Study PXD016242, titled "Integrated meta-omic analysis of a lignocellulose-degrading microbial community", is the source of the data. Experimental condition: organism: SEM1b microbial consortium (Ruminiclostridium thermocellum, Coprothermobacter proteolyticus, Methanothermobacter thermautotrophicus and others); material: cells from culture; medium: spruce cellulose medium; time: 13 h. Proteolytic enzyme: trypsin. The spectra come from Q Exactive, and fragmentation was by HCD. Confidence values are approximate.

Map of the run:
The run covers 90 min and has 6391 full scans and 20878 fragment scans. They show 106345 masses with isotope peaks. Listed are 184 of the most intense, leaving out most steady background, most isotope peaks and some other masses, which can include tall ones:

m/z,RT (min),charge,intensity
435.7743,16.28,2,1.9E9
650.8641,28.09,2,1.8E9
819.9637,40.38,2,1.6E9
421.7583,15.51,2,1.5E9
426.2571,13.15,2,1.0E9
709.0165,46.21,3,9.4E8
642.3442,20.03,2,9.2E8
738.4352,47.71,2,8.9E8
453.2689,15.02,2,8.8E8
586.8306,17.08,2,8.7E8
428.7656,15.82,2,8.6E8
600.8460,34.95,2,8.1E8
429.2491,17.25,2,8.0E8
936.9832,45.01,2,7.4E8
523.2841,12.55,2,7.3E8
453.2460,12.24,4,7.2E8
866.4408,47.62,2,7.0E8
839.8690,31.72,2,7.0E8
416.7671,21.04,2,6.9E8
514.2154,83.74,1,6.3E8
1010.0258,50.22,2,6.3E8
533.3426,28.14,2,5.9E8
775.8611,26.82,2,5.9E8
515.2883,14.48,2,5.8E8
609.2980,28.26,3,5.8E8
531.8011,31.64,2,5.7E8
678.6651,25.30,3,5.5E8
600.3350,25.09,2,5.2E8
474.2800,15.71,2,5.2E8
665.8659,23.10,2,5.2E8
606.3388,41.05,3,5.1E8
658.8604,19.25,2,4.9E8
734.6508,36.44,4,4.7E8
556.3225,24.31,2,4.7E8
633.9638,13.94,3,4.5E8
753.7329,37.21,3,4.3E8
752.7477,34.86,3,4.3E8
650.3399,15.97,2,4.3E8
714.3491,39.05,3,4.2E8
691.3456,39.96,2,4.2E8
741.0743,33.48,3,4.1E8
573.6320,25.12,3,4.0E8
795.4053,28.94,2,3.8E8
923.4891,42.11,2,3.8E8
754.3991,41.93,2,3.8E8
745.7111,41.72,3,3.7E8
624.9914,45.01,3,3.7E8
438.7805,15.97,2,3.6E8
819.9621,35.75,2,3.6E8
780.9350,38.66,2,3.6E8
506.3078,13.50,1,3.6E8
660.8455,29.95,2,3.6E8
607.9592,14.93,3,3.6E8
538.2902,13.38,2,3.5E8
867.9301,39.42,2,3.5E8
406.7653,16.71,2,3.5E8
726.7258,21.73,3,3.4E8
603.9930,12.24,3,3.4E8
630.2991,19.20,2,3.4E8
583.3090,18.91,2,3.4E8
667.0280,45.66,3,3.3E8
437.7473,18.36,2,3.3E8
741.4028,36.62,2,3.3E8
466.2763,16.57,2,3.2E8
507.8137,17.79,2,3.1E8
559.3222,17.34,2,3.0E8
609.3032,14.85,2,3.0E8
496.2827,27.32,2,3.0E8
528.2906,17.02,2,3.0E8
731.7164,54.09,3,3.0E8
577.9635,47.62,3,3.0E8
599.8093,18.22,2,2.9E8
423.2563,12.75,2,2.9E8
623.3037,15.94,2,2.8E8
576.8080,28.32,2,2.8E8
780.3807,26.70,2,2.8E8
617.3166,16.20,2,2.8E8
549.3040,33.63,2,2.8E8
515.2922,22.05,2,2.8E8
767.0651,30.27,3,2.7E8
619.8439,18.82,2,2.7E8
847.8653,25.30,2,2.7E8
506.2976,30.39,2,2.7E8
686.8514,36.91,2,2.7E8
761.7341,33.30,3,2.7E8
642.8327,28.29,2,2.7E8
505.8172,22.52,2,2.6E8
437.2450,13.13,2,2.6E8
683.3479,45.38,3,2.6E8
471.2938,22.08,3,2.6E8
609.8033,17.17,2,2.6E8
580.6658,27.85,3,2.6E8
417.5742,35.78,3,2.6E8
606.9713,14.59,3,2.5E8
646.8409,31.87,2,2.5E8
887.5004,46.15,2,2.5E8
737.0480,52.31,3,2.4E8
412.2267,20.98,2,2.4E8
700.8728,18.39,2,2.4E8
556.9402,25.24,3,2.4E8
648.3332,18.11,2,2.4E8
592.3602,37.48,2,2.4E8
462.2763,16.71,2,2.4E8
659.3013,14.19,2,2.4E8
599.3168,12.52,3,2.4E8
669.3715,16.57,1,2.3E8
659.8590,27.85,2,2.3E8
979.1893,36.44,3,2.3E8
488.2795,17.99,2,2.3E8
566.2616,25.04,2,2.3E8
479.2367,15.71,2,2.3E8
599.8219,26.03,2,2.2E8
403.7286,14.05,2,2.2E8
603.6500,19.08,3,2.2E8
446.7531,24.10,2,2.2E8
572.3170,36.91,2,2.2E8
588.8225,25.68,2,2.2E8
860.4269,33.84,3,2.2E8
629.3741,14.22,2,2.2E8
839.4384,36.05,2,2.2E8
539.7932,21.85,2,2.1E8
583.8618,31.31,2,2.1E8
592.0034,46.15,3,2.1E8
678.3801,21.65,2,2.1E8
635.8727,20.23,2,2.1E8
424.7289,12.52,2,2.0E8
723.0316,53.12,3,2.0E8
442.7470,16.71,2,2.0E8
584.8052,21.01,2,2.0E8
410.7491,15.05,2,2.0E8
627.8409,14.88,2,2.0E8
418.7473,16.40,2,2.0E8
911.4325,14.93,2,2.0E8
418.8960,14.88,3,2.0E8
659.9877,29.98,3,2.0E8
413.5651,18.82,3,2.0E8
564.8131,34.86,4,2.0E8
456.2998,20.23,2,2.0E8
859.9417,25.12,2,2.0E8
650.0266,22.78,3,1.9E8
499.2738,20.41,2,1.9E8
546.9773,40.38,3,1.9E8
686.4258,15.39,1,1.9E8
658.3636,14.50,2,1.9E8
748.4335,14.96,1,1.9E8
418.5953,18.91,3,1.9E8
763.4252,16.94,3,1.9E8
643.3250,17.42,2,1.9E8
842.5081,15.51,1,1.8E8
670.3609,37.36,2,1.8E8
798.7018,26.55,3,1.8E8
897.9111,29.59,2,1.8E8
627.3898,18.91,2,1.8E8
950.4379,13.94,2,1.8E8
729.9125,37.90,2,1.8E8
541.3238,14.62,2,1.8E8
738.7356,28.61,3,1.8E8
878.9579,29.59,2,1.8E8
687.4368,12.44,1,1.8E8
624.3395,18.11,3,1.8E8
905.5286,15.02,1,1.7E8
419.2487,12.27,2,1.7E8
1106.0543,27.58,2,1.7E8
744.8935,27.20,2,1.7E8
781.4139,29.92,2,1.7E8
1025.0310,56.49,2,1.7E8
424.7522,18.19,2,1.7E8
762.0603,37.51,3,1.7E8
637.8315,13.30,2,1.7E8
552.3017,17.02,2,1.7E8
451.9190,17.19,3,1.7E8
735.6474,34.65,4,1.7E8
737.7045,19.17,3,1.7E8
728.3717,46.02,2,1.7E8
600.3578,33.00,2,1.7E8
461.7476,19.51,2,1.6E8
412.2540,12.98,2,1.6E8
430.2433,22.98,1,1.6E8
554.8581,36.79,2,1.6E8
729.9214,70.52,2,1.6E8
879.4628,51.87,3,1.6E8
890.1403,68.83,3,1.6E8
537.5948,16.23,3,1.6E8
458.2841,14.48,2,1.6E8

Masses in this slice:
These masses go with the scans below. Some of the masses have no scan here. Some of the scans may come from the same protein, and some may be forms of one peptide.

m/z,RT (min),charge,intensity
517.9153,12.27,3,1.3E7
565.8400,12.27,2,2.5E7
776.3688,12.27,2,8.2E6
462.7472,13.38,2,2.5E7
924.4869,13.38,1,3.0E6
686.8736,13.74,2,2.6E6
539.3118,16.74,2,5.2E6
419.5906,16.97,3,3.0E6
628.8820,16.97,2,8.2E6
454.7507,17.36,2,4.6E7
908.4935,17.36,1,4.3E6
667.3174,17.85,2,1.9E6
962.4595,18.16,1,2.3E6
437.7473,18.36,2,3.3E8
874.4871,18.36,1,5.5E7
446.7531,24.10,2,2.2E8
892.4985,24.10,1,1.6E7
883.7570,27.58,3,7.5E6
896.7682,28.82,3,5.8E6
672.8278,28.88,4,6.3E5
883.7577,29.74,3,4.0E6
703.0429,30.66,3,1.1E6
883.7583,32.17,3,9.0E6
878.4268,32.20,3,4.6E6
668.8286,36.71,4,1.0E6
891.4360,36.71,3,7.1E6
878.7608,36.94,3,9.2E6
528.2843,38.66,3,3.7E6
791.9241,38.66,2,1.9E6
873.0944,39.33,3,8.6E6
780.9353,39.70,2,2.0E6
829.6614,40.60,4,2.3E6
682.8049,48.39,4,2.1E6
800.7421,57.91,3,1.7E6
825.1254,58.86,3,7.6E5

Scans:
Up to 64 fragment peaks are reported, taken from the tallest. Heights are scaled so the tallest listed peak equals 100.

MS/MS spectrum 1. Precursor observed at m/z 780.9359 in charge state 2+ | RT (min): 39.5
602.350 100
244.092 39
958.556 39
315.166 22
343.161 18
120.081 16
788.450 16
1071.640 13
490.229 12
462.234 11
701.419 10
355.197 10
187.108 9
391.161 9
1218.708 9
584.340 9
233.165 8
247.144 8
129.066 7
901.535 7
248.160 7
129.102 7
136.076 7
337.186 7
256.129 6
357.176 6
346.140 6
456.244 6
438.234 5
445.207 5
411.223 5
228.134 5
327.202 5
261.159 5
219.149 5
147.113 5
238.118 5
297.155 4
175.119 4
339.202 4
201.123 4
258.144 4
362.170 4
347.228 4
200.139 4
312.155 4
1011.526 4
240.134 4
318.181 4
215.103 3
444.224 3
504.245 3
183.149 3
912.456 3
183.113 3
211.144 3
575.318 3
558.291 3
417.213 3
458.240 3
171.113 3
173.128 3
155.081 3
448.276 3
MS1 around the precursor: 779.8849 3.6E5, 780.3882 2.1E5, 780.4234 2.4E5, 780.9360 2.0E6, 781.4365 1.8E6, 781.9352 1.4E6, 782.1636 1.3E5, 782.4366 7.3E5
Peak identities:
immonium F	120.081
b2	129.066
y1-H2O	129.102
y1	147.113
int. PG	155.081
int. IG	171.113
int. LS-CO	173.128
int. LS-H2O	183.113
int. SV	187.108
int. LS	201.123
int. DV	215.103
int. VF-CO	219.149
int. FI-CO	233.165
int. PGT-H2O	238.118
int. GLS-H2O	240.134
b3	244.092
int. VF	247.144
y2	248.160
int. PGT	256.129
int. GLS	258.144
int. FI	261.159
a4	315.166
int. FIG	318.181
b4	343.161
y3	347.228
int. VPGT	355.197
int. DVF	362.170
y4	448.276
int. PGTVT	456.244
a5	462.234
b5	490.229
y6-H2O	584.340
y6	602.350
y7	701.419
y8	788.450
y9	901.535
y10	958.556
y11	1071.640
y12	1218.708
Potential peptides:
1) GADVFIGLSVPGTVTK - very high, 99%
Source protein: Malic protein NAD-binding protein (Cthe_0344, A3DCA3, Acetivibrio thermocellus)

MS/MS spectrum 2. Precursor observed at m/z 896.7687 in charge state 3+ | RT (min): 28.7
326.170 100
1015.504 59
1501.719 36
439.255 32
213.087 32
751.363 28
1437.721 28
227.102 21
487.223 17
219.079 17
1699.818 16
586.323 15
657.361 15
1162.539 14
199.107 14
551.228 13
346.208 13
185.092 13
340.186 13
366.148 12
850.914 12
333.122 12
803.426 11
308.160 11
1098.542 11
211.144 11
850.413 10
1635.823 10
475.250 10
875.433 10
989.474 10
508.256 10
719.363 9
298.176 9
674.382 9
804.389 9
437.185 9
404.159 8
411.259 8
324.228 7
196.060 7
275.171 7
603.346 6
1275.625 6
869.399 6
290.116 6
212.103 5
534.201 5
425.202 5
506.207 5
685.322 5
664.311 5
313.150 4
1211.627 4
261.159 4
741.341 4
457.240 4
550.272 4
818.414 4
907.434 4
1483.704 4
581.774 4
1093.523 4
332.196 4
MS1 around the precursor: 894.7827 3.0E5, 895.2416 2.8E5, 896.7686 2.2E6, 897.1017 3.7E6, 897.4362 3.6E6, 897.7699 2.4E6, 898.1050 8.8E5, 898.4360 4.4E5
Peak identities:
a2	185.092
int. PT	199.107
int. PI	211.144
int. NP	212.103
b2	213.087
int. AM[+15.9949]	219.079
int. PE	227.102
int. IF	261.159
y3	275.171
int. AM[+15.9949]A	290.116
a3	298.176
b3-H2O	308.160
int. NPT	313.150
int. PII	324.228
b3	326.170
int. IFA	332.196
int. M[+15.9949]AN	333.122
int. PEI	340.186
y4	346.208
int. FAM[+15.9949]	366.148
int. AM[+15.9949]AN	404.159
a4	411.259
int. PTPE	425.202
int. FAM[+15.9949]A	437.185
b4	439.255
y5-H2O	457.240
y5	475.250
int. PEIM[+15.9949]	487.223
y10²⁺	508.256
y11²⁺	581.774
b5	586.323
y6	603.346
b6	657.361
y7	674.382
int. PTPEIM[+15.9949]	685.322
y14-CH4SO²⁺	719.363
y14²⁺	751.363
y8	803.426
b7	804.389
y16-CH4SO²⁺	818.414
y16²⁺	850.413
y16²⁺ isotope	850.914
b8	875.433
y17²⁺	907.434
b9	989.474
y10	1015.504
y11-CH4SO	1098.542
y11	1162.539
y12-CH4SO	1211.627
y12	1275.625
y14-CH4SO	1437.721
y14-H2O	1483.704
y14	1501.719
y16-CH4SO	1635.823
y16	1699.818
Potential peptides:
1) DPIIFAM[+15.9949]ANPTPEIM[+15.9949]PDEAKEAGAK - very high, 99%
Source protein: Malic protein NAD-binding protein (Cthe_0344, A3DCA3, Acetivibrio thermocellus)

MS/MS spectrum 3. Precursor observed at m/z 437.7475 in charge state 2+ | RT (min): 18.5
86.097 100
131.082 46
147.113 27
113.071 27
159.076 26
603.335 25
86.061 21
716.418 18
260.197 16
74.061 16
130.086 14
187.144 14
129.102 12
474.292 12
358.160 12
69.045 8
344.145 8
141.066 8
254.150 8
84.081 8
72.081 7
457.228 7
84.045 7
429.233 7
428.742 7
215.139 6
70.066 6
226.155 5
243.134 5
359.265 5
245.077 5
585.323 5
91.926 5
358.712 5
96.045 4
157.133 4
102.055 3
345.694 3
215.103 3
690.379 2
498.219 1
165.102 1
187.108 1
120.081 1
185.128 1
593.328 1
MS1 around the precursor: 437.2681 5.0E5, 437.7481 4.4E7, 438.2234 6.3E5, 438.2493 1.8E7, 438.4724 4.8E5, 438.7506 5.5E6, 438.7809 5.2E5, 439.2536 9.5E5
Peak identities:
immonium V	72.081
immonium T	74.061
immonium E-H2O	84.045
immonium K-NH3	84.081
immonium L/I	86.097
immonium E	102.055
y1-H2O	129.102
y1-NH3	130.086
a2	131.082
b2-H2O	141.066
y1	147.113
b2	159.076
int. DV-CO	187.108
int. TL-CO	187.144
int. DV	215.103
int. TL	215.139
int. LE	243.134
int. ED	245.077
b3-H2O	254.150
y2	260.197
int. EDV	344.145
int. LED	358.160
y6²⁺	358.712
y3	359.265
precursor-H2O²⁺	428.742
precursor-NH3²⁺	429.233
int. LEDV	457.228
y4	474.292
b5-H2O	498.219
y5-H2O	585.323
y5	603.335
y6	716.418
Potential peptides:
1) GTLEDVIK - very high, 99%
Source protein: Malic protein NAD-binding protein (Cthe_0344, A3DCA3, Acetivibrio thermocellus)

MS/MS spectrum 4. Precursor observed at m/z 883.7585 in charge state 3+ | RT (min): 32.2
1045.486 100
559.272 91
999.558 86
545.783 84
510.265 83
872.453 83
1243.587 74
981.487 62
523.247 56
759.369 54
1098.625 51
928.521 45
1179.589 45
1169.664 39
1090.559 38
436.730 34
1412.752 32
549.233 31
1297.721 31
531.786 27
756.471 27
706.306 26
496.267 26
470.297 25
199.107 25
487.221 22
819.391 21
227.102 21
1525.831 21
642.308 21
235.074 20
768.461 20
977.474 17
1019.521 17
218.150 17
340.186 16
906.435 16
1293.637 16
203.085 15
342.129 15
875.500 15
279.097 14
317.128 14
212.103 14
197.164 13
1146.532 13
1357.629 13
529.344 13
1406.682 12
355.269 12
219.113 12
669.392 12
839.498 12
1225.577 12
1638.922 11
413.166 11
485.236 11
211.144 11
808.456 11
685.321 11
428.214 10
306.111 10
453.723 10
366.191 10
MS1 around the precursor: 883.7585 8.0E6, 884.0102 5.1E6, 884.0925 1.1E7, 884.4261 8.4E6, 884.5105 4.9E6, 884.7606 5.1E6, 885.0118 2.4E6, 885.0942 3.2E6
Peak identities:
int. PT	199.107
int. AM	203.085
int. PI	211.144
int. NP	212.103
y2	218.150
int. FA	219.113
int. PE	227.102
b2	235.074
b3	306.111
int. MAN	317.128
int. PEI	340.186
int. PDE	342.129
int. PDEA	413.166
b8-NH3²⁺	428.214
b8²⁺	436.730
b5-CH4SO	485.236
int. PEIM[+15.9949]	487.221
b9²⁺	510.265
y9²⁺	523.247
b10²⁺	545.783
b5	549.233
y5	559.272
y6-CH4SO	642.308
int. PTPEIM[+15.9949]	685.321
y6	706.306
b7	759.369
b8-CH4SO	808.456
y7	819.391
b8	872.453
y9-CH4SO	981.487
b9	1019.521
y9	1045.486
b10	1090.559
y10	1146.532
y11-CH4SO	1179.589
y11-H2O	1225.577
y11	1243.587
y12-CH4SO	1293.637
y12	1357.629
b13	1406.682
Potential peptides:
1) SM[+15.9949]AKDPIIFAMANPTPEIM[+15.9949]PDEAK - very high, 99%
Source protein: Malic protein NAD-binding protein (Cthe_0344, A3DCA3, Acetivibrio thermocellus)

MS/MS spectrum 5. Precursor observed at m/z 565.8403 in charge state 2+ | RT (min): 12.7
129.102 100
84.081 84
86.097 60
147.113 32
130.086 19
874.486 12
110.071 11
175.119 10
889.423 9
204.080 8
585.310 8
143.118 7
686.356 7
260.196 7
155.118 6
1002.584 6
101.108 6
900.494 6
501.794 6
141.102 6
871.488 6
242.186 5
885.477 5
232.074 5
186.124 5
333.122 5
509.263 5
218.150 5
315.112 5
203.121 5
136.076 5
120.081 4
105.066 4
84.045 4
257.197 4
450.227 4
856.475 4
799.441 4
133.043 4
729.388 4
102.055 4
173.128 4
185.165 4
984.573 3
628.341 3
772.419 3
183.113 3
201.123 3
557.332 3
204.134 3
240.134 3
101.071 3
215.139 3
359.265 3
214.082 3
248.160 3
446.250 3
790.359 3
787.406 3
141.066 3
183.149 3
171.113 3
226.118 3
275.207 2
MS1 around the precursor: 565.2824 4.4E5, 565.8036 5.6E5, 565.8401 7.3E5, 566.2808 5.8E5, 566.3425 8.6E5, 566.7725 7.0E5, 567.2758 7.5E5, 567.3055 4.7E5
Compared with scan 3, the neutral mass is about 256.19 Da heavier. Recurring here: scan 3's y1, y2 and y3.
Peak identities:
immonium E-H2O	84.045
immonium K-NH3	84.081
immonium L/I	86.097
a1	101.108
immonium E	102.055
y1-H2O	129.102
y1-NH3	130.086
y1	147.113
y2-H2O	242.186
b2	257.197
y2	260.196
y3	359.265
y9²⁺	501.794
precursor-NH3²⁺	557.332
b7	772.419
y8-H2O	856.475
b8	871.488
y8	874.486
b9	984.573
y9	1002.584
Potential peptides:
1) KKGTLEDVIK - very high, 99%
Source protein: Malic protein NAD-binding protein (Cthe_0344, A3DCA3, Acetivibrio thermocellus)

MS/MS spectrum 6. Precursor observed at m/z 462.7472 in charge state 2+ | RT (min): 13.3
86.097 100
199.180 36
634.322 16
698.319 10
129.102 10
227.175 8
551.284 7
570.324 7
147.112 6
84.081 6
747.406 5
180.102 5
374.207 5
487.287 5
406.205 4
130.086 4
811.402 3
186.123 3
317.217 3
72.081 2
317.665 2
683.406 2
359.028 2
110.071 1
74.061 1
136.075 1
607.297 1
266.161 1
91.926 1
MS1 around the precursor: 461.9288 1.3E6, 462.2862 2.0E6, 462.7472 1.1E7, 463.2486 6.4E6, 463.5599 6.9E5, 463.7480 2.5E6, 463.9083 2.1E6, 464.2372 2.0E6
Peak identities:
immonium K-NH3	84.081
immonium L/I	86.097
y1-H2O	129.102
y1-NH3	130.086
y1	147.112
a2	199.180
b2	227.175
y3	317.217
b3	374.207
y7²⁺	406.205
y5-CH4SO	487.287
y5	551.284
y6-CH4SO	634.322
y6	698.319
y7-CH4SO	747.406
y7	811.402
Potential peptides:
1) LLM[+15.9949]SM[+15.9949]GLK - very high, 99%
Source protein: Malic protein NAD-binding protein (Cthe_0344, A3DCA3, Acetivibrio thermocellus)

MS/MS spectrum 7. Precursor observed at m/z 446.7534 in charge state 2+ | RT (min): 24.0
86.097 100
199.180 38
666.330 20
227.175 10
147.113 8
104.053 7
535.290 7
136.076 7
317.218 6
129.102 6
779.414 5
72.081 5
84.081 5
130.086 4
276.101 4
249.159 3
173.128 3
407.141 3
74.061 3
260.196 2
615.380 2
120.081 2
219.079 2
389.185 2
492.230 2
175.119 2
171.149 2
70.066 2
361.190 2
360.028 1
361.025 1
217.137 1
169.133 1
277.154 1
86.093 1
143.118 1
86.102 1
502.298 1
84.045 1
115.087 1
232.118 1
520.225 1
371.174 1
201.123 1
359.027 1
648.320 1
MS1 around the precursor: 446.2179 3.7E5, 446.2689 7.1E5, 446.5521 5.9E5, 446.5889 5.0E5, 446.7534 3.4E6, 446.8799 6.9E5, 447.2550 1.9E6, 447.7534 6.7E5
Relative to scan 6, the neutral mass is about 31.99 Da lighter. Recurring here: that scan's b2, y1 and y3. Shifted by that mass: scan 6's y6 to 666.330, y7 to 779.414.
Peak identities:
immonium K-NH3	84.081
immonium L/I	86.097
immonium M	104.053
y1-H2O	129.102
y1-NH3	130.086
y1	147.113
a2	199.180
int. MS	219.079
b2	227.175
y2	260.196
int. SMG	276.101
y3	317.218
int. SMGL	389.185
int. MSMG	407.141
y5	535.290
y6-H2O	648.320
y6	666.330
y7	779.414
Potential peptides:
1) LLMSMGLK - very high, 99%
Source protein: Malic protein NAD-binding protein (Cthe_0344, A3DCA3, Acetivibrio thermocellus)

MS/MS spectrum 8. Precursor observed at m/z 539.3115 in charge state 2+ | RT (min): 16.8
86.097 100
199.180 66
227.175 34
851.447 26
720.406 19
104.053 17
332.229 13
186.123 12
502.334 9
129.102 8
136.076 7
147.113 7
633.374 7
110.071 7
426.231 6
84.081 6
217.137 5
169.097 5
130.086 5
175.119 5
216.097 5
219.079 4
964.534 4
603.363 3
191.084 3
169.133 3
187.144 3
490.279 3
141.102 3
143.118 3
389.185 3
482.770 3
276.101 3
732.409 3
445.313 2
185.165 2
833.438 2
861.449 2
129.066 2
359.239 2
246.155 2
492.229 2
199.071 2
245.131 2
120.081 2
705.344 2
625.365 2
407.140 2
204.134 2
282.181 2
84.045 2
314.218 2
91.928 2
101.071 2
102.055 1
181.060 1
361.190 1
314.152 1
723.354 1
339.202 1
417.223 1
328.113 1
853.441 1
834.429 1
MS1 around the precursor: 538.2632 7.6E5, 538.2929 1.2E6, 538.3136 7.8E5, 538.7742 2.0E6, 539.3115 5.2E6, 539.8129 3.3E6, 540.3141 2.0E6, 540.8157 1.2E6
Relative to scan 7, this peptide measures about 185.12 Da heavier. Recurring here: that scan's b2 and y1. Shifted by that mass: that scan's y2 to 445.313 (y3 here), y3 to 502.334 (y4 here), y5 to 720.406 (y6 here), y6 to 851.447 (y7 here), y7 to 964.534 (y8 here).
Peak identities:
immonium K-NH3	84.081
immonium L/I	86.097
immonium M	104.053
y1-H2O	129.102
y1-NH3	130.086
y1	147.113
int. MS-CO	191.084
a2	199.180
int. LM-CO	217.137
int. MS	219.079
b2	227.175
int. LM	245.131
int. SMG	276.101
y2-H2O	314.218
y2	332.229
int. SMGL	389.185
int. MSMG	407.140
y7-H2O²⁺	417.223
y7²⁺	426.231
y3	445.313
y8²⁺	482.770
y4	502.334
y5	633.374
y6	720.406
y7-H2O	833.438
y7	851.447
y8	964.534
Potential peptides:
1) LLMSMGLK[+57.0215]K - moderate, 75%
2) none of these - very low, 25%
Source protein: Malic protein NAD-binding protein (Cthe_0344, A3DCA3, Acetivibrio thermocellus), if the peptide is right

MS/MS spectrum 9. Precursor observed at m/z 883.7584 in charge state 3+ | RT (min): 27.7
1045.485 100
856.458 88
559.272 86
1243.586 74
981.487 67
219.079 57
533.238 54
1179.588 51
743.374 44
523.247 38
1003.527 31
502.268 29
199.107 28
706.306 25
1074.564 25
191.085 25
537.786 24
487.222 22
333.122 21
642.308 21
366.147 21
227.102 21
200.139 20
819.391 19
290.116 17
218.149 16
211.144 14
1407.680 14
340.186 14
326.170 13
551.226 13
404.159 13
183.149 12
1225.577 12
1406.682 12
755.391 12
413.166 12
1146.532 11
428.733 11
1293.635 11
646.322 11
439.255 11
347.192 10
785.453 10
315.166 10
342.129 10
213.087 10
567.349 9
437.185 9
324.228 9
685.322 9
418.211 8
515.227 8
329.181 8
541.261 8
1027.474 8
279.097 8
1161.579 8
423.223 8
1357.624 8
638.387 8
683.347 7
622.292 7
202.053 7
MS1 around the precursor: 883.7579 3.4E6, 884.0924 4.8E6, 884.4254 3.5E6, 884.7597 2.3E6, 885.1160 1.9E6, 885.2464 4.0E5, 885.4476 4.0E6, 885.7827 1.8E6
Same precursor as scan 4, but 5 min earlier. A modification may sit on another residue here, which would move the fragments between the two sites. Recurring here: scan 4's y5, y6, y7, y9, y9²⁺, y10, y11 and y12.
Peak identities:
int. PI-CO	183.149
a2	191.085
int. PT	199.107
y2-H2O	200.139
int. PI	211.144
int. DP	213.087
y2	218.149
b2	219.079
int. PE	227.102
b3	290.116
int. AKD	315.166
int. PII	324.228
int. DPI	326.170
y3-H2O	329.181
int. M[+15.9949]AN	333.122
int. PEI	340.186
int. PDE	342.129
y3	347.192
int. FAM[+15.9949]	366.147
int. AM[+15.9949]AN	404.159
int. PDEA	413.166
b4	418.211
b8²⁺	428.733
int. FAM[+15.9949]A	437.185
int. DPII	439.255
int. PEIM[+15.9949]	487.222
b9²⁺	502.268
b5-H2O	515.227
y9²⁺	523.247
b5	533.238
b10²⁺	537.786
y5-H2O	541.261
y5	559.272
y11²⁺	622.292
y6-CH4SO	642.308
int. PTPEIM[+15.9949]	685.322
y6	706.306
b7	743.374
y7-CH4SO	755.391
y7	819.391
b8	856.458
y9-CH4SO	981.487
b9	1003.527
y9-H2O	1027.474
y9	1045.485
b10	1074.564
y10	1146.532
y11-CH4SO	1179.588
y11-H2O	1225.577
y11	1243.586
y12-CH4SO	1293.635
y12	1357.624
b13	1406.682
b13 isotope	1407.680
Potential peptides:
1) SMAKDPIIFAM[+15.9949]ANPTPEIM[+15.9949]PDEAK - very high, 99%
Source protein: Malic protein NAD-binding protein (Cthe_0344, A3DCA3, Acetivibrio thermocellus)

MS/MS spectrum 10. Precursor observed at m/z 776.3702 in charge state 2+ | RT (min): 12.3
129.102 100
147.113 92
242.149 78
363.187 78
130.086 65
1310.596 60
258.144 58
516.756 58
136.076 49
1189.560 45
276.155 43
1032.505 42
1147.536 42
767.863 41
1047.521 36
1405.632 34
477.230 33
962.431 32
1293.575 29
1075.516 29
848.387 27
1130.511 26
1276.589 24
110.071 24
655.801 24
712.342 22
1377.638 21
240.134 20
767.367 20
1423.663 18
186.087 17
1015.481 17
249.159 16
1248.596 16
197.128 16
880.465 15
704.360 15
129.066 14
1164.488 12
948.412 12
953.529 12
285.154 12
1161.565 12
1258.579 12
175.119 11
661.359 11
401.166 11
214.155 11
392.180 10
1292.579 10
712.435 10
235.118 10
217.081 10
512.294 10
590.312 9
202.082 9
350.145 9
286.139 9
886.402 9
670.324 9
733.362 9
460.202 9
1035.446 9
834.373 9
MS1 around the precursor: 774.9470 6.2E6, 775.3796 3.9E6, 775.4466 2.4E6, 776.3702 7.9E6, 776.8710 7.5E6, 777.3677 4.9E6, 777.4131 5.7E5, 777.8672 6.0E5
Peak identities:
b2	129.066
y1-H2O	129.102
y1-NH3	130.086
immonium Y	136.076
y1	147.113
int. NS	202.082
a3	214.155
int. SE	217.081
b3	242.149
y2-H2O	258.144
y2	276.155
y3	363.187
int. IYD	392.180
y4-NH3	460.202
y4	477.230
y9²⁺	516.756
y5	590.312
y11²⁺	655.801
y6	704.360
y12²⁺	712.342
b7	733.362
precursor-H2O²⁺	767.367
precursor-NH3²⁺	767.863
b8	848.387
b9	962.431
y9-NH3	1015.481
y9	1032.505
a10	1047.521
b10	1075.516
y10-NH3	1130.511
y10	1147.536
a11	1161.565
b11	1189.560
a12	1248.596
b12-H2O	1258.579
b12	1276.589
y11-H2O	1292.579
y11-NH3	1293.575
y11	1310.596
a13	1377.638
b13	1405.632
Potential peptides:
1) GAIYDGRDNLNSEK - very high, 99%
Source protein: Malic protein NAD-binding protein (Cthe_0344, A3DCA3, Acetivibrio thermocellus)

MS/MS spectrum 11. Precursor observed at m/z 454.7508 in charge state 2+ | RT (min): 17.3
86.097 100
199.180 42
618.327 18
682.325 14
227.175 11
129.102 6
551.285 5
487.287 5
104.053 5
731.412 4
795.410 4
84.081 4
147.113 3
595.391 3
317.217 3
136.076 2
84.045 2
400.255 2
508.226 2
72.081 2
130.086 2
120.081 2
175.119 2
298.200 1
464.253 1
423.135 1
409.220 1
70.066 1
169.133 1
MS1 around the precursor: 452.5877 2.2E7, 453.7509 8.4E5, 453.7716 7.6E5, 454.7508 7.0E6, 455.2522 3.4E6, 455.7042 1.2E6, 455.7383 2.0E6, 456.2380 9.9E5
Against scan 6, this peptide measures about 15.99 Da lighter. Shared peaks include that scan's b2, y1, y3 and y5. Shifted by that mass: that scan's y6 to 682.325, y7 to 795.410.
Peak identities:
immonium K-NH3	84.081
immonium L/I	86.097
immonium M	104.053
y1-H2O	129.102
y1-NH3	130.086
y1	147.113
a2	199.180
b2	227.175
y3	317.217
y4-CH4SO	400.255
int. MSM[+15.9949]G	423.135
y4	464.253
y5-CH4SO	487.287
y5	551.285
y6-CH4SO	618.327
y6	682.325
y7-CH4SO	731.412
y7	795.410
Potential peptides:
1) LLMSM[+15.9949]GLK - very high, 99%
Source protein: Malic protein NAD-binding protein (Cthe_0344, A3DCA3, Acetivibrio thermocellus)

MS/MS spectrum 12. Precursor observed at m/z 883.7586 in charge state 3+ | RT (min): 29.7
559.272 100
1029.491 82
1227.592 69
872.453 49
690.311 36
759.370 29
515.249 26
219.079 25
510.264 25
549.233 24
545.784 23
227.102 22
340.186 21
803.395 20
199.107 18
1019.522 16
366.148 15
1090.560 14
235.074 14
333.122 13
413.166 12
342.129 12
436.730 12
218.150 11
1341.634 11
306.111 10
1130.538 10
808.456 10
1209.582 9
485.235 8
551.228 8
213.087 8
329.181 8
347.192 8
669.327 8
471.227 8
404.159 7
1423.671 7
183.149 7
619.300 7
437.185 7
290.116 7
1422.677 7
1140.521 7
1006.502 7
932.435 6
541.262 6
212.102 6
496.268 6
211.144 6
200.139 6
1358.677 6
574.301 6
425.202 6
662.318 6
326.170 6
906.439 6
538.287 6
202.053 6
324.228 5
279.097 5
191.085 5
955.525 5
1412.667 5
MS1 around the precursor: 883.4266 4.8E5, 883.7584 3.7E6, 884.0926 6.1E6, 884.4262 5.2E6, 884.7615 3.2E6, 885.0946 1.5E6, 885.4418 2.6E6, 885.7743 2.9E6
Same precursor as scan 4, but 2 min earlier. A modification may sit on another residue here, which would move the fragments between the two sites. Shared peaks include scan 4's b8, b8²⁺, b9, b9²⁺, b10, b10²⁺, y2 and y5.
Peak identities:
int. PI-CO	183.149
int. M[+15.9949]A-CO	191.085
int. PT	199.107
y2-H2O	200.139
int. PI	211.144
int. NP	212.102
int. DP	213.087
y2	218.150
int. M[+15.9949]A	219.079
int. PE	227.102
b2	235.074
int. AM[+15.9949]A	290.116
b3	306.111
int. PII	324.228
int. DPI	326.170
y3-H2O	329.181
int. M[+15.9949]AN	333.122
int. PEI	340.186
int. PDE	342.129
y3	347.192
int. FAM[+15.9949]	366.148
int. AM[+15.9949]AN	404.159
int. PDEA	413.166
int. PTPE	425.202
b8²⁺	436.730
int. FAM[+15.9949]A	437.185
int. PEIM	471.227
b5-CH4SO	485.235
b9²⁺	510.264
y9²⁺	515.249
int. PTPEI	538.287
y5-H2O	541.262
b10²⁺	545.784
b5	549.233
y5	559.272
b11²⁺	619.300
y12-H2O²⁺	662.318
int. PTPEIM	669.327
y6	690.311
b7	759.370
y7	803.395
b8-CH4SO	808.456
b8	872.453
y8	932.435
b9-CH4SO	955.525
b9	1019.522
y9	1029.491
b10	1090.560
y10	1130.538
y11-H2O	1209.582
y11	1227.592
y12	1341.634
b13-CH4SO	1358.677
y13	1412.667
b13	1422.677
b13 isotope	1423.671
Potential peptides:
1) SM[+15.9949]AKDPIIFAM[+15.9949]ANPTPEIMPDEAK - very high, 99%
Source protein: Malic protein NAD-binding protein (Cthe_0344, A3DCA3, Acetivibrio thermocellus)

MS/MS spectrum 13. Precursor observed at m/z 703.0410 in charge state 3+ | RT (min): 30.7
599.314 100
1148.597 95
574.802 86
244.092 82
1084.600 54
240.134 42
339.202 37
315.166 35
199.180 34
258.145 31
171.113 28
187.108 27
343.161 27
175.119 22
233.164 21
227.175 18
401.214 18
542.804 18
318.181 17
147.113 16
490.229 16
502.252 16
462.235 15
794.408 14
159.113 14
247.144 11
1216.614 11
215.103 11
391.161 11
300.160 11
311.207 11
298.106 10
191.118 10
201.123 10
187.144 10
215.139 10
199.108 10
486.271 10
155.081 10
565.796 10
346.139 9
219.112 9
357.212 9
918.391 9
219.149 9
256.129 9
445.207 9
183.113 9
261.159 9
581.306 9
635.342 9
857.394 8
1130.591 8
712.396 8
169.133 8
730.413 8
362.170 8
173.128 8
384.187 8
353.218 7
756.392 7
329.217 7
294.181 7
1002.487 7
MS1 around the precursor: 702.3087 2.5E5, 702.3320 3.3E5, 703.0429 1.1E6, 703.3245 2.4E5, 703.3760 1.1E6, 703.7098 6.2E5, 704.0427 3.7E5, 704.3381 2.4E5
Peak identities:
y1	147.113
int. GLS-H2O	240.134
b3	244.092
int. PGT	256.129
int. GLS	258.145
a4	315.166
int. FIG	318.181
y3-CH4SO	329.217
b4	343.161
int. GLSV	357.212
int. DVF	362.170
a5	462.235
b5	490.229
y10-CH4SO²⁺	542.804
y10-H2O²⁺	565.796
y10²⁺	574.802
y6-CH4SO	730.413
y6	794.408
y10-CH4SO	1084.600
y10-H2O	1130.591
y10	1148.597
Potential peptides:
1) GADVFIGLSVPGTVTK[+57.0215]DM[+15.9949]VK - very low, 35%
2) none of these - moderate, 65%
Source protein: Malic protein NAD-binding protein (Cthe_0344, A3DCA3, Acetivibrio thermocellus), if the peptide is right

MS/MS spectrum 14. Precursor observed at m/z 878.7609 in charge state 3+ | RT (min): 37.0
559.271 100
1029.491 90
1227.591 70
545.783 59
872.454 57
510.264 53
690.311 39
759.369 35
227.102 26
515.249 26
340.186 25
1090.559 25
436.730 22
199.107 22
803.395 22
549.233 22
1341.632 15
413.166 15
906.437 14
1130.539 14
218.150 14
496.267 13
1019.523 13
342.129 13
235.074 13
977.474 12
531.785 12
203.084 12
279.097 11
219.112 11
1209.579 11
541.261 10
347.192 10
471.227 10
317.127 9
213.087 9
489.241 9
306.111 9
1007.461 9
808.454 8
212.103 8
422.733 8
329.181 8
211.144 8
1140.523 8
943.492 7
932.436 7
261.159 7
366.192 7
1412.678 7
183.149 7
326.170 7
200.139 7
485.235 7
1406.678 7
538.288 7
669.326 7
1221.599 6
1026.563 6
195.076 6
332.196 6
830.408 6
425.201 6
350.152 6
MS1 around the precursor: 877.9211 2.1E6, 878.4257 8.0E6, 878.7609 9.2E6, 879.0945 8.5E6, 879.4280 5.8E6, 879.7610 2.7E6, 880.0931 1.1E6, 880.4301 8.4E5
Peak identities:
int. PI-CO	183.149
int. PT	199.107
y2-H2O	200.139
int. AM	203.084
int. PI	211.144
int. NP	212.103
int. DP	213.087
y2	218.150
int. FA	219.112
int. PE	227.102
b2	235.074
int. IF	261.159
b3	306.111
int. MAN	317.127
int. DPI	326.170
y3-H2O	329.181
int. IFA	332.196
int. PEI	340.186
int. PDE	342.129
y3	347.192
int. FAM	350.152
int. PDEA	413.166
int. PTPE	425.201
b8²⁺	436.730
int. PEIM	471.227
b5-CH4SO	485.235
b9²⁺	510.264
y9²⁺	515.249
int. PTPEI	538.288
y5-H2O	541.261
b10²⁺	545.783
b5	549.233
y5	559.271
int. PTPEIM	669.326
y6	690.311
b7	759.369
y7	803.395
b8-CH4SO	808.454
b8	872.454
y8	932.436
b9	1019.523
b10-CH4SO	1026.563
y9	1029.491
b10	1090.559
y10	1130.539
y11-H2O	1209.579
b11	1221.599
y11	1227.591
y12	1341.632
b13	1406.678
y13	1412.678
Potential peptides:
1) SM[+15.9949]AKDPIIFAMANPTPEIMPDEAK selected as M+1 - very high, 99%
Source protein: Malic protein NAD-binding protein (Cthe_0344, A3DCA3, Acetivibrio thermocellus)

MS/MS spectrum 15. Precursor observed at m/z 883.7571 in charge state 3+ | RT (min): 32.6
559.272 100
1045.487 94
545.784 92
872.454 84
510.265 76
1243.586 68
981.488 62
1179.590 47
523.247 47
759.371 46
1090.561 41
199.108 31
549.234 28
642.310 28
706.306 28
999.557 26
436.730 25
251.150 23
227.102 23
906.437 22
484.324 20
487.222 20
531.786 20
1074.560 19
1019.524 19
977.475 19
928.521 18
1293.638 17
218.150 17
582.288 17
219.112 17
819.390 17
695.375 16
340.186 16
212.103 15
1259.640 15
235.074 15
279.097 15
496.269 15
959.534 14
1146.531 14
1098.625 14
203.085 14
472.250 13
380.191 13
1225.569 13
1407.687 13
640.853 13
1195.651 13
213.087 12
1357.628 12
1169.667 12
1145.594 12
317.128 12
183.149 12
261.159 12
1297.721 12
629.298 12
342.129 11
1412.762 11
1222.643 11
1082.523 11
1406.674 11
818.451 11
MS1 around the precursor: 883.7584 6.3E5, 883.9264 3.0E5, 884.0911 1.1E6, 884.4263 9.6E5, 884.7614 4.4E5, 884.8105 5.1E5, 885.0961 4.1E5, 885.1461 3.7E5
Same precursor as scan 9, but 5 min later. A modification may sit on another residue here, which would move the fragments between the two sites. The peaks in common include that scan's y5, y6, y7, y9, y9²⁺, y10, y11 and y12.
Peak identities:
int. PT	199.108
int. AM	203.085
int. NP	212.103
int. DP	213.087
y2	218.150
int. FA	219.112
int. PE	227.102
b2	235.074
int. IF	261.159
int. MAN	317.128
int. PEI	340.186
int. PDE	342.129
b7²⁺	380.191
b8²⁺	436.730
int. PEIM[+15.9949]	487.222
b9²⁺	510.265
y9²⁺	523.247
b10²⁺	545.784
b5	549.234
y5	559.272
b6-CH4SO	582.288
y6-CH4SO	642.310
b7-CH4SO	695.375
y6	706.306
b7	759.371
y7	819.390
b8	872.454
y9-CH4SO	981.488
b9	1019.524
y9	1045.487
b10	1090.561
y10	1146.531
y11-CH4SO	1179.590
y11-H2O	1225.569
y11	1243.586
y12-CH4SO	1293.638
y12	1357.628
b13	1406.674
b13 isotope	1407.687
Potential peptides:
1) SM[+15.9949]AKDPIIFAMANPTPEIM[+15.9949]PDEAK - very high, 99%
Source protein: Malic protein NAD-binding protein (Cthe_0344, A3DCA3, Acetivibrio thermocellus)

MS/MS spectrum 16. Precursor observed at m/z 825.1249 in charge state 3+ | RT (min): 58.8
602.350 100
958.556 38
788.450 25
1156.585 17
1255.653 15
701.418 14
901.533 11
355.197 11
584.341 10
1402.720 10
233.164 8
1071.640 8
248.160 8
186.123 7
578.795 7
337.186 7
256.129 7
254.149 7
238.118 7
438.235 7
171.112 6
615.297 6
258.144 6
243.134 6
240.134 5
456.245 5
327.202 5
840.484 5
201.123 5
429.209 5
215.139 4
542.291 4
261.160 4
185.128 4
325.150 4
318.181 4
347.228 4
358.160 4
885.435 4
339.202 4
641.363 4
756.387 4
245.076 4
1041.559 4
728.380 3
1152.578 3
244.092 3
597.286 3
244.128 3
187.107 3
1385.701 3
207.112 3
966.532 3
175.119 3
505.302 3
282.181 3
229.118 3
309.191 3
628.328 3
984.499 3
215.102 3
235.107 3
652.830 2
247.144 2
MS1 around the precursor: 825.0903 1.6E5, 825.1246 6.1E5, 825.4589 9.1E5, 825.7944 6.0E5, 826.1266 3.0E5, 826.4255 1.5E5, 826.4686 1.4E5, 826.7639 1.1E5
Against scan 1, this peptide measures about 912.50 Da heavier. The peaks in common include that scan's y2, y3, y6, y7, y8, y9, y10 and y11. Moved by the same mass: scan 1's b2 to 1041.559 (b10 here), b3 to 1156.585 (b11 here), b4 to 1255.653 (b12 here), b5 to 1402.720 (b13 here).
Peak identities:
int. IG	171.112
int. SV	187.107
int. LS	201.123
int. DV	215.102
int. TL	215.139
int. FI-CO	233.164
int. PGT-H2O	238.118
int. GLS-H2O	240.134
int. LE	243.134
int. GAD	244.092
int. ED	245.076
int. VF	247.144
y2	248.160
b3-H2O	254.149
int. PGT	256.129
int. GLS	258.144
int. FI	261.160
int. FIG	318.181
y3	347.228
int. VPGT	355.197
int. LED	358.160
int. K[+57.0215]GAD	429.209
int. PGTVT	456.245
y5	505.302
b11²⁺	578.795
y6-H2O	584.341
b6-H2O	597.286
y6	602.350
b6	615.297
b12²⁺	628.328
y7	701.418
b7	728.380
y8	788.450
y9	901.533
y10	958.556
b10	1041.559
y11	1071.640
b11	1156.585
b12	1255.653
b13-NH3	1385.701
b13	1402.720
Potential peptides:
1) GTLEDVIK[+57.0215]GADVFIGLSVPGTVTK - moderate, 70%
2) none of these - very low, 30%
Source protein: Malic protein NAD-binding protein (Cthe_0344, A3DCA3, Acetivibrio thermocellus), if the peptide is right

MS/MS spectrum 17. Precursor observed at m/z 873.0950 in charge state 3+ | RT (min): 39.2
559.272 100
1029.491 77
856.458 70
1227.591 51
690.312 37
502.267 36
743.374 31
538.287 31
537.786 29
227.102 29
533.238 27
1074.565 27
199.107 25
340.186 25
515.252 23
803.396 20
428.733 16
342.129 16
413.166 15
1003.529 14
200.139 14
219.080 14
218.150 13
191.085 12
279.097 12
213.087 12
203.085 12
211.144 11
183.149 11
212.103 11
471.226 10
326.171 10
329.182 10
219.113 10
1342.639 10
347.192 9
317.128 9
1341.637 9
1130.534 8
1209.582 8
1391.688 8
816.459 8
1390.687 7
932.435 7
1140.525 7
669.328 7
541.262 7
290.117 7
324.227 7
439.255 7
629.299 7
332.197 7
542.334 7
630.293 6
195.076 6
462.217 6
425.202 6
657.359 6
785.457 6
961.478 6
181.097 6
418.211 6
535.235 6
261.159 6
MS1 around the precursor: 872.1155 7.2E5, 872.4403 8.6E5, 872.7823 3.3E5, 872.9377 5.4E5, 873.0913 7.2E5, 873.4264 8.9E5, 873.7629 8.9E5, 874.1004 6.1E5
Compared with scan 9, the neutral mass is about 31.99 Da lighter. Recurring here: scan 9's b8²⁺, b9, b9²⁺, b10, b10²⁺, y2, y3 and y5.
Peak identities:
int. PT-H2O	181.097
int. PI-CO	183.149
a2	191.085
int. PT	199.107
y2-H2O	200.139
int. MA	203.085
int. PI	211.144
int. NP	212.103
int. DP	213.087
y2	218.150
b2	219.080
int. FA	219.113
int. PE	227.102
int. IF	261.159
b3	290.117
int. MAN	317.128
int. PII	324.227
int. DPI	326.171
y3-H2O	329.182
int. IFA	332.197
int. PEI	340.186
int. PDE	342.129
y3	347.192
int. PDEA	413.166
b4	418.211
int. PTPE	425.202
b8²⁺	428.733
int. DPII	439.255
y4	462.217
int. PEIM	471.226
b9²⁺	502.267
y9²⁺	515.252
b5	533.238
b10²⁺	537.786
int. PTPEI	538.287
y5-H2O	541.262
int. PIIFA	542.334
y5	559.272
b6	630.293
int. PTPEIM	669.328
y6	690.312
b7	743.374
y7	803.396
b8	856.458
y8	932.435
b9	1003.529
y9	1029.491
b10	1074.565
y10	1130.534
y11-H2O	1209.582
y11	1227.591
y12	1341.637
y12 isotope	1342.639
b13	1390.687
b13 isotope	1391.688
Potential peptides:
1) SMAKDPIIFAMANPTPEIMPDEAK - very high, 99%
Source protein: Malic protein NAD-binding protein (Cthe_0344, A3DCA3, Acetivibrio thermocellus)

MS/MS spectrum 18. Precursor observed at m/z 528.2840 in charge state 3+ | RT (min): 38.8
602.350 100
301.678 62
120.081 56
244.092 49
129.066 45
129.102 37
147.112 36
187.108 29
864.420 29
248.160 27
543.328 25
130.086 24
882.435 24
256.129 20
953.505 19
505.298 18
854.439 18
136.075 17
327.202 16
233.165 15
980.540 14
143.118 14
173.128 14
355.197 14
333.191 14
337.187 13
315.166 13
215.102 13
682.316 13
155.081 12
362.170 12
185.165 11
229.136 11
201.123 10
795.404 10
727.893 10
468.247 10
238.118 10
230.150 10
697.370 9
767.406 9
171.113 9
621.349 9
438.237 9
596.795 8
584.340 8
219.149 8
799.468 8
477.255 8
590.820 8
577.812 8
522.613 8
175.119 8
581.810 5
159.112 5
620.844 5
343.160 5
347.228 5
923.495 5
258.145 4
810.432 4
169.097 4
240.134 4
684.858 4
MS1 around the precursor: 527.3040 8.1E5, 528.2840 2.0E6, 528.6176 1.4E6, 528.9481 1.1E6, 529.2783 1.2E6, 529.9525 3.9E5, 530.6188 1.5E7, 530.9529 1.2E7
Peak identities: nothing assigned
Potential peptides: not identified

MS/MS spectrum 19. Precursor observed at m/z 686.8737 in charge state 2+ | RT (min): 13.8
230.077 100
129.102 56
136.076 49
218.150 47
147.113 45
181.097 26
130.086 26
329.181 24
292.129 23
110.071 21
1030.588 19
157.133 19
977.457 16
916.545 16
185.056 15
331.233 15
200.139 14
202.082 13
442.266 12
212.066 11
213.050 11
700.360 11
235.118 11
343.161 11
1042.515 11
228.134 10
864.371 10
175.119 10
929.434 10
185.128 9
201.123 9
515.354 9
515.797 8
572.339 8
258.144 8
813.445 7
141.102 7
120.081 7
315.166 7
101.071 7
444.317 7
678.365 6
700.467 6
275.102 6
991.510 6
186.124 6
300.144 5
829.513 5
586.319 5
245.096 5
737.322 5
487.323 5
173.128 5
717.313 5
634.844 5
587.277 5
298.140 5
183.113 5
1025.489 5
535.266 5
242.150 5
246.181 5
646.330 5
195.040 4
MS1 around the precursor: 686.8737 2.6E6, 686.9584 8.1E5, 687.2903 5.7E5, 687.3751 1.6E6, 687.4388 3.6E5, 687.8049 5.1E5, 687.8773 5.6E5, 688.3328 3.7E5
Peak identities:
y1-H2O	129.102
y1-NH3	130.086
y1	147.113
int. AL-CO	157.133
int. AL	185.128
y2-H2O	200.139
y2-NH3	201.123
a2	202.082
b2-H2O	212.066
b2-NH3	213.050
y2	218.150
int. NL	228.134
b2	230.077
a3	315.166
y3	331.233
b3	343.161
y4	444.317
y5	515.354
y9²⁺	515.797
y10²⁺	572.339
precursor-NH3²⁺	678.365
y6	700.467
y7	829.513
y8	916.545
b8	929.434
b9-NH3	1025.489
y9	1030.588
b9	1042.515
Potential peptides:
1) DNLNSEK[+57.0215]ALIAK - moderate, 75%
2) none of these - very low, 25%
Source protein: Malic protein NAD-binding protein (Cthe_0344, A3DCA3, Acetivibrio thermocellus), if the peptide is right

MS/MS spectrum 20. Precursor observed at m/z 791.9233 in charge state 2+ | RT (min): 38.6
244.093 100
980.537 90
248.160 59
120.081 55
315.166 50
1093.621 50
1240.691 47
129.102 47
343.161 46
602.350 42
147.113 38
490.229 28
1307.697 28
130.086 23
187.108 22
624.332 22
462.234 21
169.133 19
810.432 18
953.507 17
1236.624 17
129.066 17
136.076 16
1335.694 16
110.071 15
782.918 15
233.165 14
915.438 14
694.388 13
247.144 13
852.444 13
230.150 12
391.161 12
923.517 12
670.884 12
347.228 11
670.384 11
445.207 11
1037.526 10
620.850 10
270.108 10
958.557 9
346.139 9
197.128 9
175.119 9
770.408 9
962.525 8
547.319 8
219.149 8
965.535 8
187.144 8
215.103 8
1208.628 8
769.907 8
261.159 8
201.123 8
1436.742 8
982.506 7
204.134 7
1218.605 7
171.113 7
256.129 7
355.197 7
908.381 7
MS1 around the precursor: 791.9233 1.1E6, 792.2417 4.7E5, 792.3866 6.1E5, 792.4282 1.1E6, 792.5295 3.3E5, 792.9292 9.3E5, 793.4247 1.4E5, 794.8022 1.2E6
Peak identities: nothing assigned
Potential peptides: no reliable match

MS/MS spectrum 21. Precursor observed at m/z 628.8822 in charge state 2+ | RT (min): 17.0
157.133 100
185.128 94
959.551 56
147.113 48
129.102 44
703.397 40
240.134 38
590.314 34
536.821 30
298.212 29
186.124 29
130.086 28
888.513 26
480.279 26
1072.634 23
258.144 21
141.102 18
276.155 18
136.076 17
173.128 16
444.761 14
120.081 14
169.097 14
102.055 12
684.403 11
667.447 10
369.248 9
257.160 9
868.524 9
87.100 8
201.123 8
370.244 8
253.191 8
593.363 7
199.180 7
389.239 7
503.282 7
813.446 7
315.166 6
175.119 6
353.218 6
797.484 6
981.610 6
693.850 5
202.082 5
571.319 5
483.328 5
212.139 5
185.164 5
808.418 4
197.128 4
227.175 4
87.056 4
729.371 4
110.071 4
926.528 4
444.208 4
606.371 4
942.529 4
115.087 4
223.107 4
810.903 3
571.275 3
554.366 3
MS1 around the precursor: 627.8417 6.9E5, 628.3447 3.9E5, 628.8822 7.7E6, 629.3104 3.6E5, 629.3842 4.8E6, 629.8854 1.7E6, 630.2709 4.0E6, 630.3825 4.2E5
Peak identities:
immonium N	87.056
immonium E	102.055
y1-H2O	129.102
y1-NH3	130.086
y1	147.113
a2	157.133
int. IS-CO	173.128
b2	185.128
int. LI-CO	199.180
int. IS	201.123
int. SN	202.082
int. LI	227.175
int. AK[+57.0215]	257.160
y2-H2O	258.144
y2	276.155
b3	298.212
int. ISN	315.166
b4	369.248
int. IAK[+57.0215]	370.244
y3	389.239
int. SNLE	444.208
y7²⁺	444.761
y8²⁺	480.279
int. LIAK[+57.0215]	483.328
y4	503.282
y9²⁺	536.821
b5	554.366
y5	590.314
y10²⁺	593.363
b6	667.447
y6	703.397
b8	868.524
y7	888.513
y8-NH3	942.529
y8	959.551
b9	981.610
y9	1072.634
Potential peptides:
1) ALIAK[+57.0215]ISNLEK - high, 90%
Source protein: Malic protein NAD-binding protein (Cthe_0344, A3DCA3, Acetivibrio thermocellus)

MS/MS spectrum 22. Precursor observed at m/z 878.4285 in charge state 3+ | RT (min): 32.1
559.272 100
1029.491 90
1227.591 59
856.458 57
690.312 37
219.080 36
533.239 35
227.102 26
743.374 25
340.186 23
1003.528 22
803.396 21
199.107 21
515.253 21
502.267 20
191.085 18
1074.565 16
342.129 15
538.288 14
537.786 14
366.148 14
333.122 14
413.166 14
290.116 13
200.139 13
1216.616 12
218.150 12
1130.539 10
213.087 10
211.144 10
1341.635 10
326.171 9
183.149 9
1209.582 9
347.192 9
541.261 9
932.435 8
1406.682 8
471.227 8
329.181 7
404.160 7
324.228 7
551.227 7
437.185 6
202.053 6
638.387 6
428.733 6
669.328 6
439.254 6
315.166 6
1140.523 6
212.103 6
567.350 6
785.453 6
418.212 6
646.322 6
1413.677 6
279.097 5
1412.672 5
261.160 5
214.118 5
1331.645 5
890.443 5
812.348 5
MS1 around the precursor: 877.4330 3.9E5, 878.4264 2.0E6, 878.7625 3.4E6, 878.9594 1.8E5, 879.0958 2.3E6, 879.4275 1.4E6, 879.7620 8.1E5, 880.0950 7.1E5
Compared with scan 15, this peptide measures about 15.99 Da lighter. Recurring here: scan 15's b13, y2 and y5. Shifted by that mass, divided by the ion's charge: that scan's b5 to 533.239, b7 to 743.374, b8 to 856.458, b8²⁺ to 428.733, b9 to 1003.528.
Peak identities:
int. PI-CO	183.149
a2	191.085
int. PT	199.107
y2-H2O	200.139
int. PI	211.144
int. NP	212.103
int. DP	213.087
y2	218.150
b2	219.080
int. PE	227.102
int. IF	261.160
b3	290.116
int. AKD	315.166
int. PII	324.228
int. DPI	326.171
y3-H2O	329.181
int. M[+15.9949]AN	333.122
int. PEI	340.186
int. PDE	342.129
y3	347.192
int. FAM[+15.9949]	366.148
int. AM[+15.9949]AN	404.160
int. PDEA	413.166
b4	418.212
b8²⁺	428.733
int. FAM[+15.9949]A	437.185
int. DPII	439.254
int. PEIM	471.227
b9²⁺	502.267
y9²⁺	515.253
b5	533.239
b10²⁺	537.786
int. PTPEI	538.288
y5-H2O	541.261
y5	559.272
int. PTPEIM	669.328
y6	690.312
b7	743.374
y7	803.396
b8	856.458
y8	932.435
b9	1003.528
y9	1029.491
b10	1074.565
y10	1130.539
y11-H2O	1209.582
y11	1227.591
y12	1341.635
b13	1406.682
y13	1412.672
y13 isotope	1413.677
Potential peptides:
1) SMAKDPIIFAM[+15.9949]ANPTPEIMPDEAK - very high, 99%
Source protein: Malic protein NAD-binding protein (Cthe_0344, A3DCA3, Acetivibrio thermocellus)

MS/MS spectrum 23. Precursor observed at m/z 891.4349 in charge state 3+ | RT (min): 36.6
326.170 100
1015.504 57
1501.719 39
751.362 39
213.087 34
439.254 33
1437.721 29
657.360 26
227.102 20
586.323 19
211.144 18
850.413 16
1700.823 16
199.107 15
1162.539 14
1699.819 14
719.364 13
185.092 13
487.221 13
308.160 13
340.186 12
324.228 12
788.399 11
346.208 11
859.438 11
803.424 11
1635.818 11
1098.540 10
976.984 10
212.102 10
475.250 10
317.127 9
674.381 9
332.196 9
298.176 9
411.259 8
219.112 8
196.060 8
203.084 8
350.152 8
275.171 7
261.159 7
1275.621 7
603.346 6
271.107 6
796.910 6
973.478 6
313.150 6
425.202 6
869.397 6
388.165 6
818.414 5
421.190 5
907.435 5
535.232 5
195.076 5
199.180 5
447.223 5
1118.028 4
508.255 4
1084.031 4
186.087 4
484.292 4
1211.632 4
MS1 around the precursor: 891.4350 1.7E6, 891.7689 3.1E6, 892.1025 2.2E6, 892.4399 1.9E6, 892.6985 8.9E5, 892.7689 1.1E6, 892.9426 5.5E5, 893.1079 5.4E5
Against scan 2, this peptide measures about 16.00 Da lighter. The peaks in common include that scan's y10²⁺, y11, y12, y14, y14²⁺, y16, y16²⁺ and y17²⁺. Shifted by that mass: that scan's b7 to 788.399, b8 to 859.438, b9 to 973.478.
Peak identities:
a2	185.092
int. AN	186.087
b2-H2O	195.076
int. PT	199.107
int. AM	203.084
int. PI	211.144
int. NP	212.102
b2	213.087
int. FA	219.112
int. PE	227.102
int. IF	261.159
y3	275.171
a3	298.176
b3-H2O	308.160
int. NPT	313.150
int. MAN	317.127
int. PII	324.228
b3	326.170
int. IFA	332.196
int. PEI	340.186
y4	346.208
int. FAM	350.152
int. AMAN	388.165
a4	411.259
int. FAMA	421.190
int. PTPE	425.202
b4	439.254
y5	475.250
int. PEIM[+15.9949]	487.221
y10²⁺	508.255
b5	586.323
y6	603.346
b6	657.360
y7	674.381
y14-CH4SO²⁺	719.364
y14²⁺	751.362
b7	788.399
y8	803.424
y16-CH4SO²⁺	818.414
y16²⁺	850.413
b8	859.438
y17²⁺	907.435
b9	973.478
y10	1015.504
y11-CH4SO	1098.540
y11	1162.539
y12-CH4SO	1211.632
y12	1275.621
y14-CH4SO	1437.721
y14	1501.719
y16-CH4SO	1635.818
y16	1699.819
y16 isotope	1700.823
Potential peptides:
1) DPIIFAMANPTPEIM[+15.9949]PDEAKEAGAK - very high, 99%
Source protein: Malic protein NAD-binding protein (Cthe_0344, A3DCA3, Acetivibrio thermocellus)

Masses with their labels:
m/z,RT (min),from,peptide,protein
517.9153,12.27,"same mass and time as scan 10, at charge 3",GAIYDGRDNLNSEK,Malic protein NAD-binding protein (A3DCA3)
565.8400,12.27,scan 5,KKGTLEDVIK,Malic protein NAD-binding protein (A3DCA3)
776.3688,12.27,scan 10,GAIYDGRDNLNSEK,Malic protein NAD-binding protein (A3DCA3)
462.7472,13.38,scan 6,LLM[+15.9949]SM[+15.9949]GLK,Malic protein NAD-binding protein (A3DCA3)
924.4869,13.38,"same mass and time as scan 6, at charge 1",LLM[+15.9949]SM[+15.9949]GLK,Malic protein NAD-binding protein (A3DCA3)
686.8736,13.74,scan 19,DNLNSEK[+57.0215]ALIAK (uncertain),"Malic protein NAD-binding protein (A3DCA3), if the peptide is right"
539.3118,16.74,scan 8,LLMSMGLK[+57.0215]K (uncertain),"Malic protein NAD-binding protein (A3DCA3), if the peptide is right"
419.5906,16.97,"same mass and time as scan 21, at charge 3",ALIAK[+57.0215]ISNLEK,Malic protein NAD-binding protein (A3DCA3)
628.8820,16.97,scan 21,ALIAK[+57.0215]ISNLEK,Malic protein NAD-binding protein (A3DCA3)
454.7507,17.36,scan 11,LLMSM[+15.9949]GLK,Malic protein NAD-binding protein (A3DCA3)
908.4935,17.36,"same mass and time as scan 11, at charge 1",LLMSM[+15.9949]GLK,Malic protein NAD-binding protein (A3DCA3)
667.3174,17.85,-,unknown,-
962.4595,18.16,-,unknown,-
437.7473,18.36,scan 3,GTLEDVIK,Malic protein NAD-binding protein (A3DCA3)
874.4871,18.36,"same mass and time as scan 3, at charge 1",GTLEDVIK,Malic protein NAD-binding protein (A3DCA3)
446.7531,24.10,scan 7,LLMSMGLK,Malic protein NAD-binding protein (A3DCA3)
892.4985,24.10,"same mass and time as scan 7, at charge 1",LLMSMGLK,Malic protein NAD-binding protein (A3DCA3)
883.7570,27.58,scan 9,SMAKDPIIFAM[+15.9949]ANPTPEIM[+15.9949]PDEAK,Malic protein NAD-binding protein (A3DCA3)
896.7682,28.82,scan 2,DPIIFAM[+15.9949]ANPTPEIM[+15.9949]PDEAKEAGAK,Malic protein NAD-binding protein (A3DCA3)
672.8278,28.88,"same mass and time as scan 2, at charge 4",DPIIFAM[+15.9949]ANPTPEIM[+15.9949]PDEAKEAGAK,Malic protein NAD-binding protein (A3DCA3)
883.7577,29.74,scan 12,SM[+15.9949]AKDPIIFAM[+15.9949]ANPTPEIMPDEAK,Malic protein NAD-binding protein (A3DCA3)
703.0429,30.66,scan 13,GADVFIGLSVPGTVTK[+57.0215]DM[+15.9949]VK (only a guess),"Malic protein NAD-binding protein (A3DCA3), if the peptide is right"
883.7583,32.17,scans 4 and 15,SM[+15.9949]AKDPIIFAMANPTPEIM[+15.9949]PDEAK,Malic protein NAD-binding protein (A3DCA3)
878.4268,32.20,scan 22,SMAKDPIIFAM[+15.9949]ANPTPEIMPDEAK,Malic protein NAD-binding protein (A3DCA3)
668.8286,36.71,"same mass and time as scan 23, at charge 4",DPIIFAMANPTPEIM[+15.9949]PDEAKEAGAK,Malic protein NAD-binding protein (A3DCA3)
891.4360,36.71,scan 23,DPIIFAMANPTPEIM[+15.9949]PDEAKEAGAK,Malic protein NAD-binding protein (A3DCA3)
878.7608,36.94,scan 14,SM[+15.9949]AKDPIIFAMANPTPEIMPDEAK selected as M+1,Malic protein NAD-binding protein (A3DCA3)
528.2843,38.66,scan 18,unknown,-
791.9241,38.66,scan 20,unknown,-
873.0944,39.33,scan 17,SMAKDPIIFAMANPTPEIMPDEAK,Malic protein NAD-binding protein (A3DCA3)
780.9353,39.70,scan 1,GADVFIGLSVPGTVTK,Malic protein NAD-binding protein (A3DCA3)
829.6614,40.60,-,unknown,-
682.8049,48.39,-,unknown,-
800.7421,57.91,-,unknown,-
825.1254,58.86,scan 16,GTLEDVIK[+57.0215]GADVFIGLSVPGTVTK (uncertain),"Malic protein NAD-binding protein (A3DCA3), if the peptide is right"

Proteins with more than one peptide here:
- Scans 1, 2, 3, 4, 5, 6, 7, 9, 10, 11, 12, 14, 15, 17, 21, 22 and 23: 8 peptides of Malic protein NAD-binding protein (Cthe_0344, A3DCA3, Acetivibrio thermocellus). These scans cover residues 202-209, 218-268 and 273-301 of its 390 residues. Scans 8, 13, 16 and 19 may belong here too.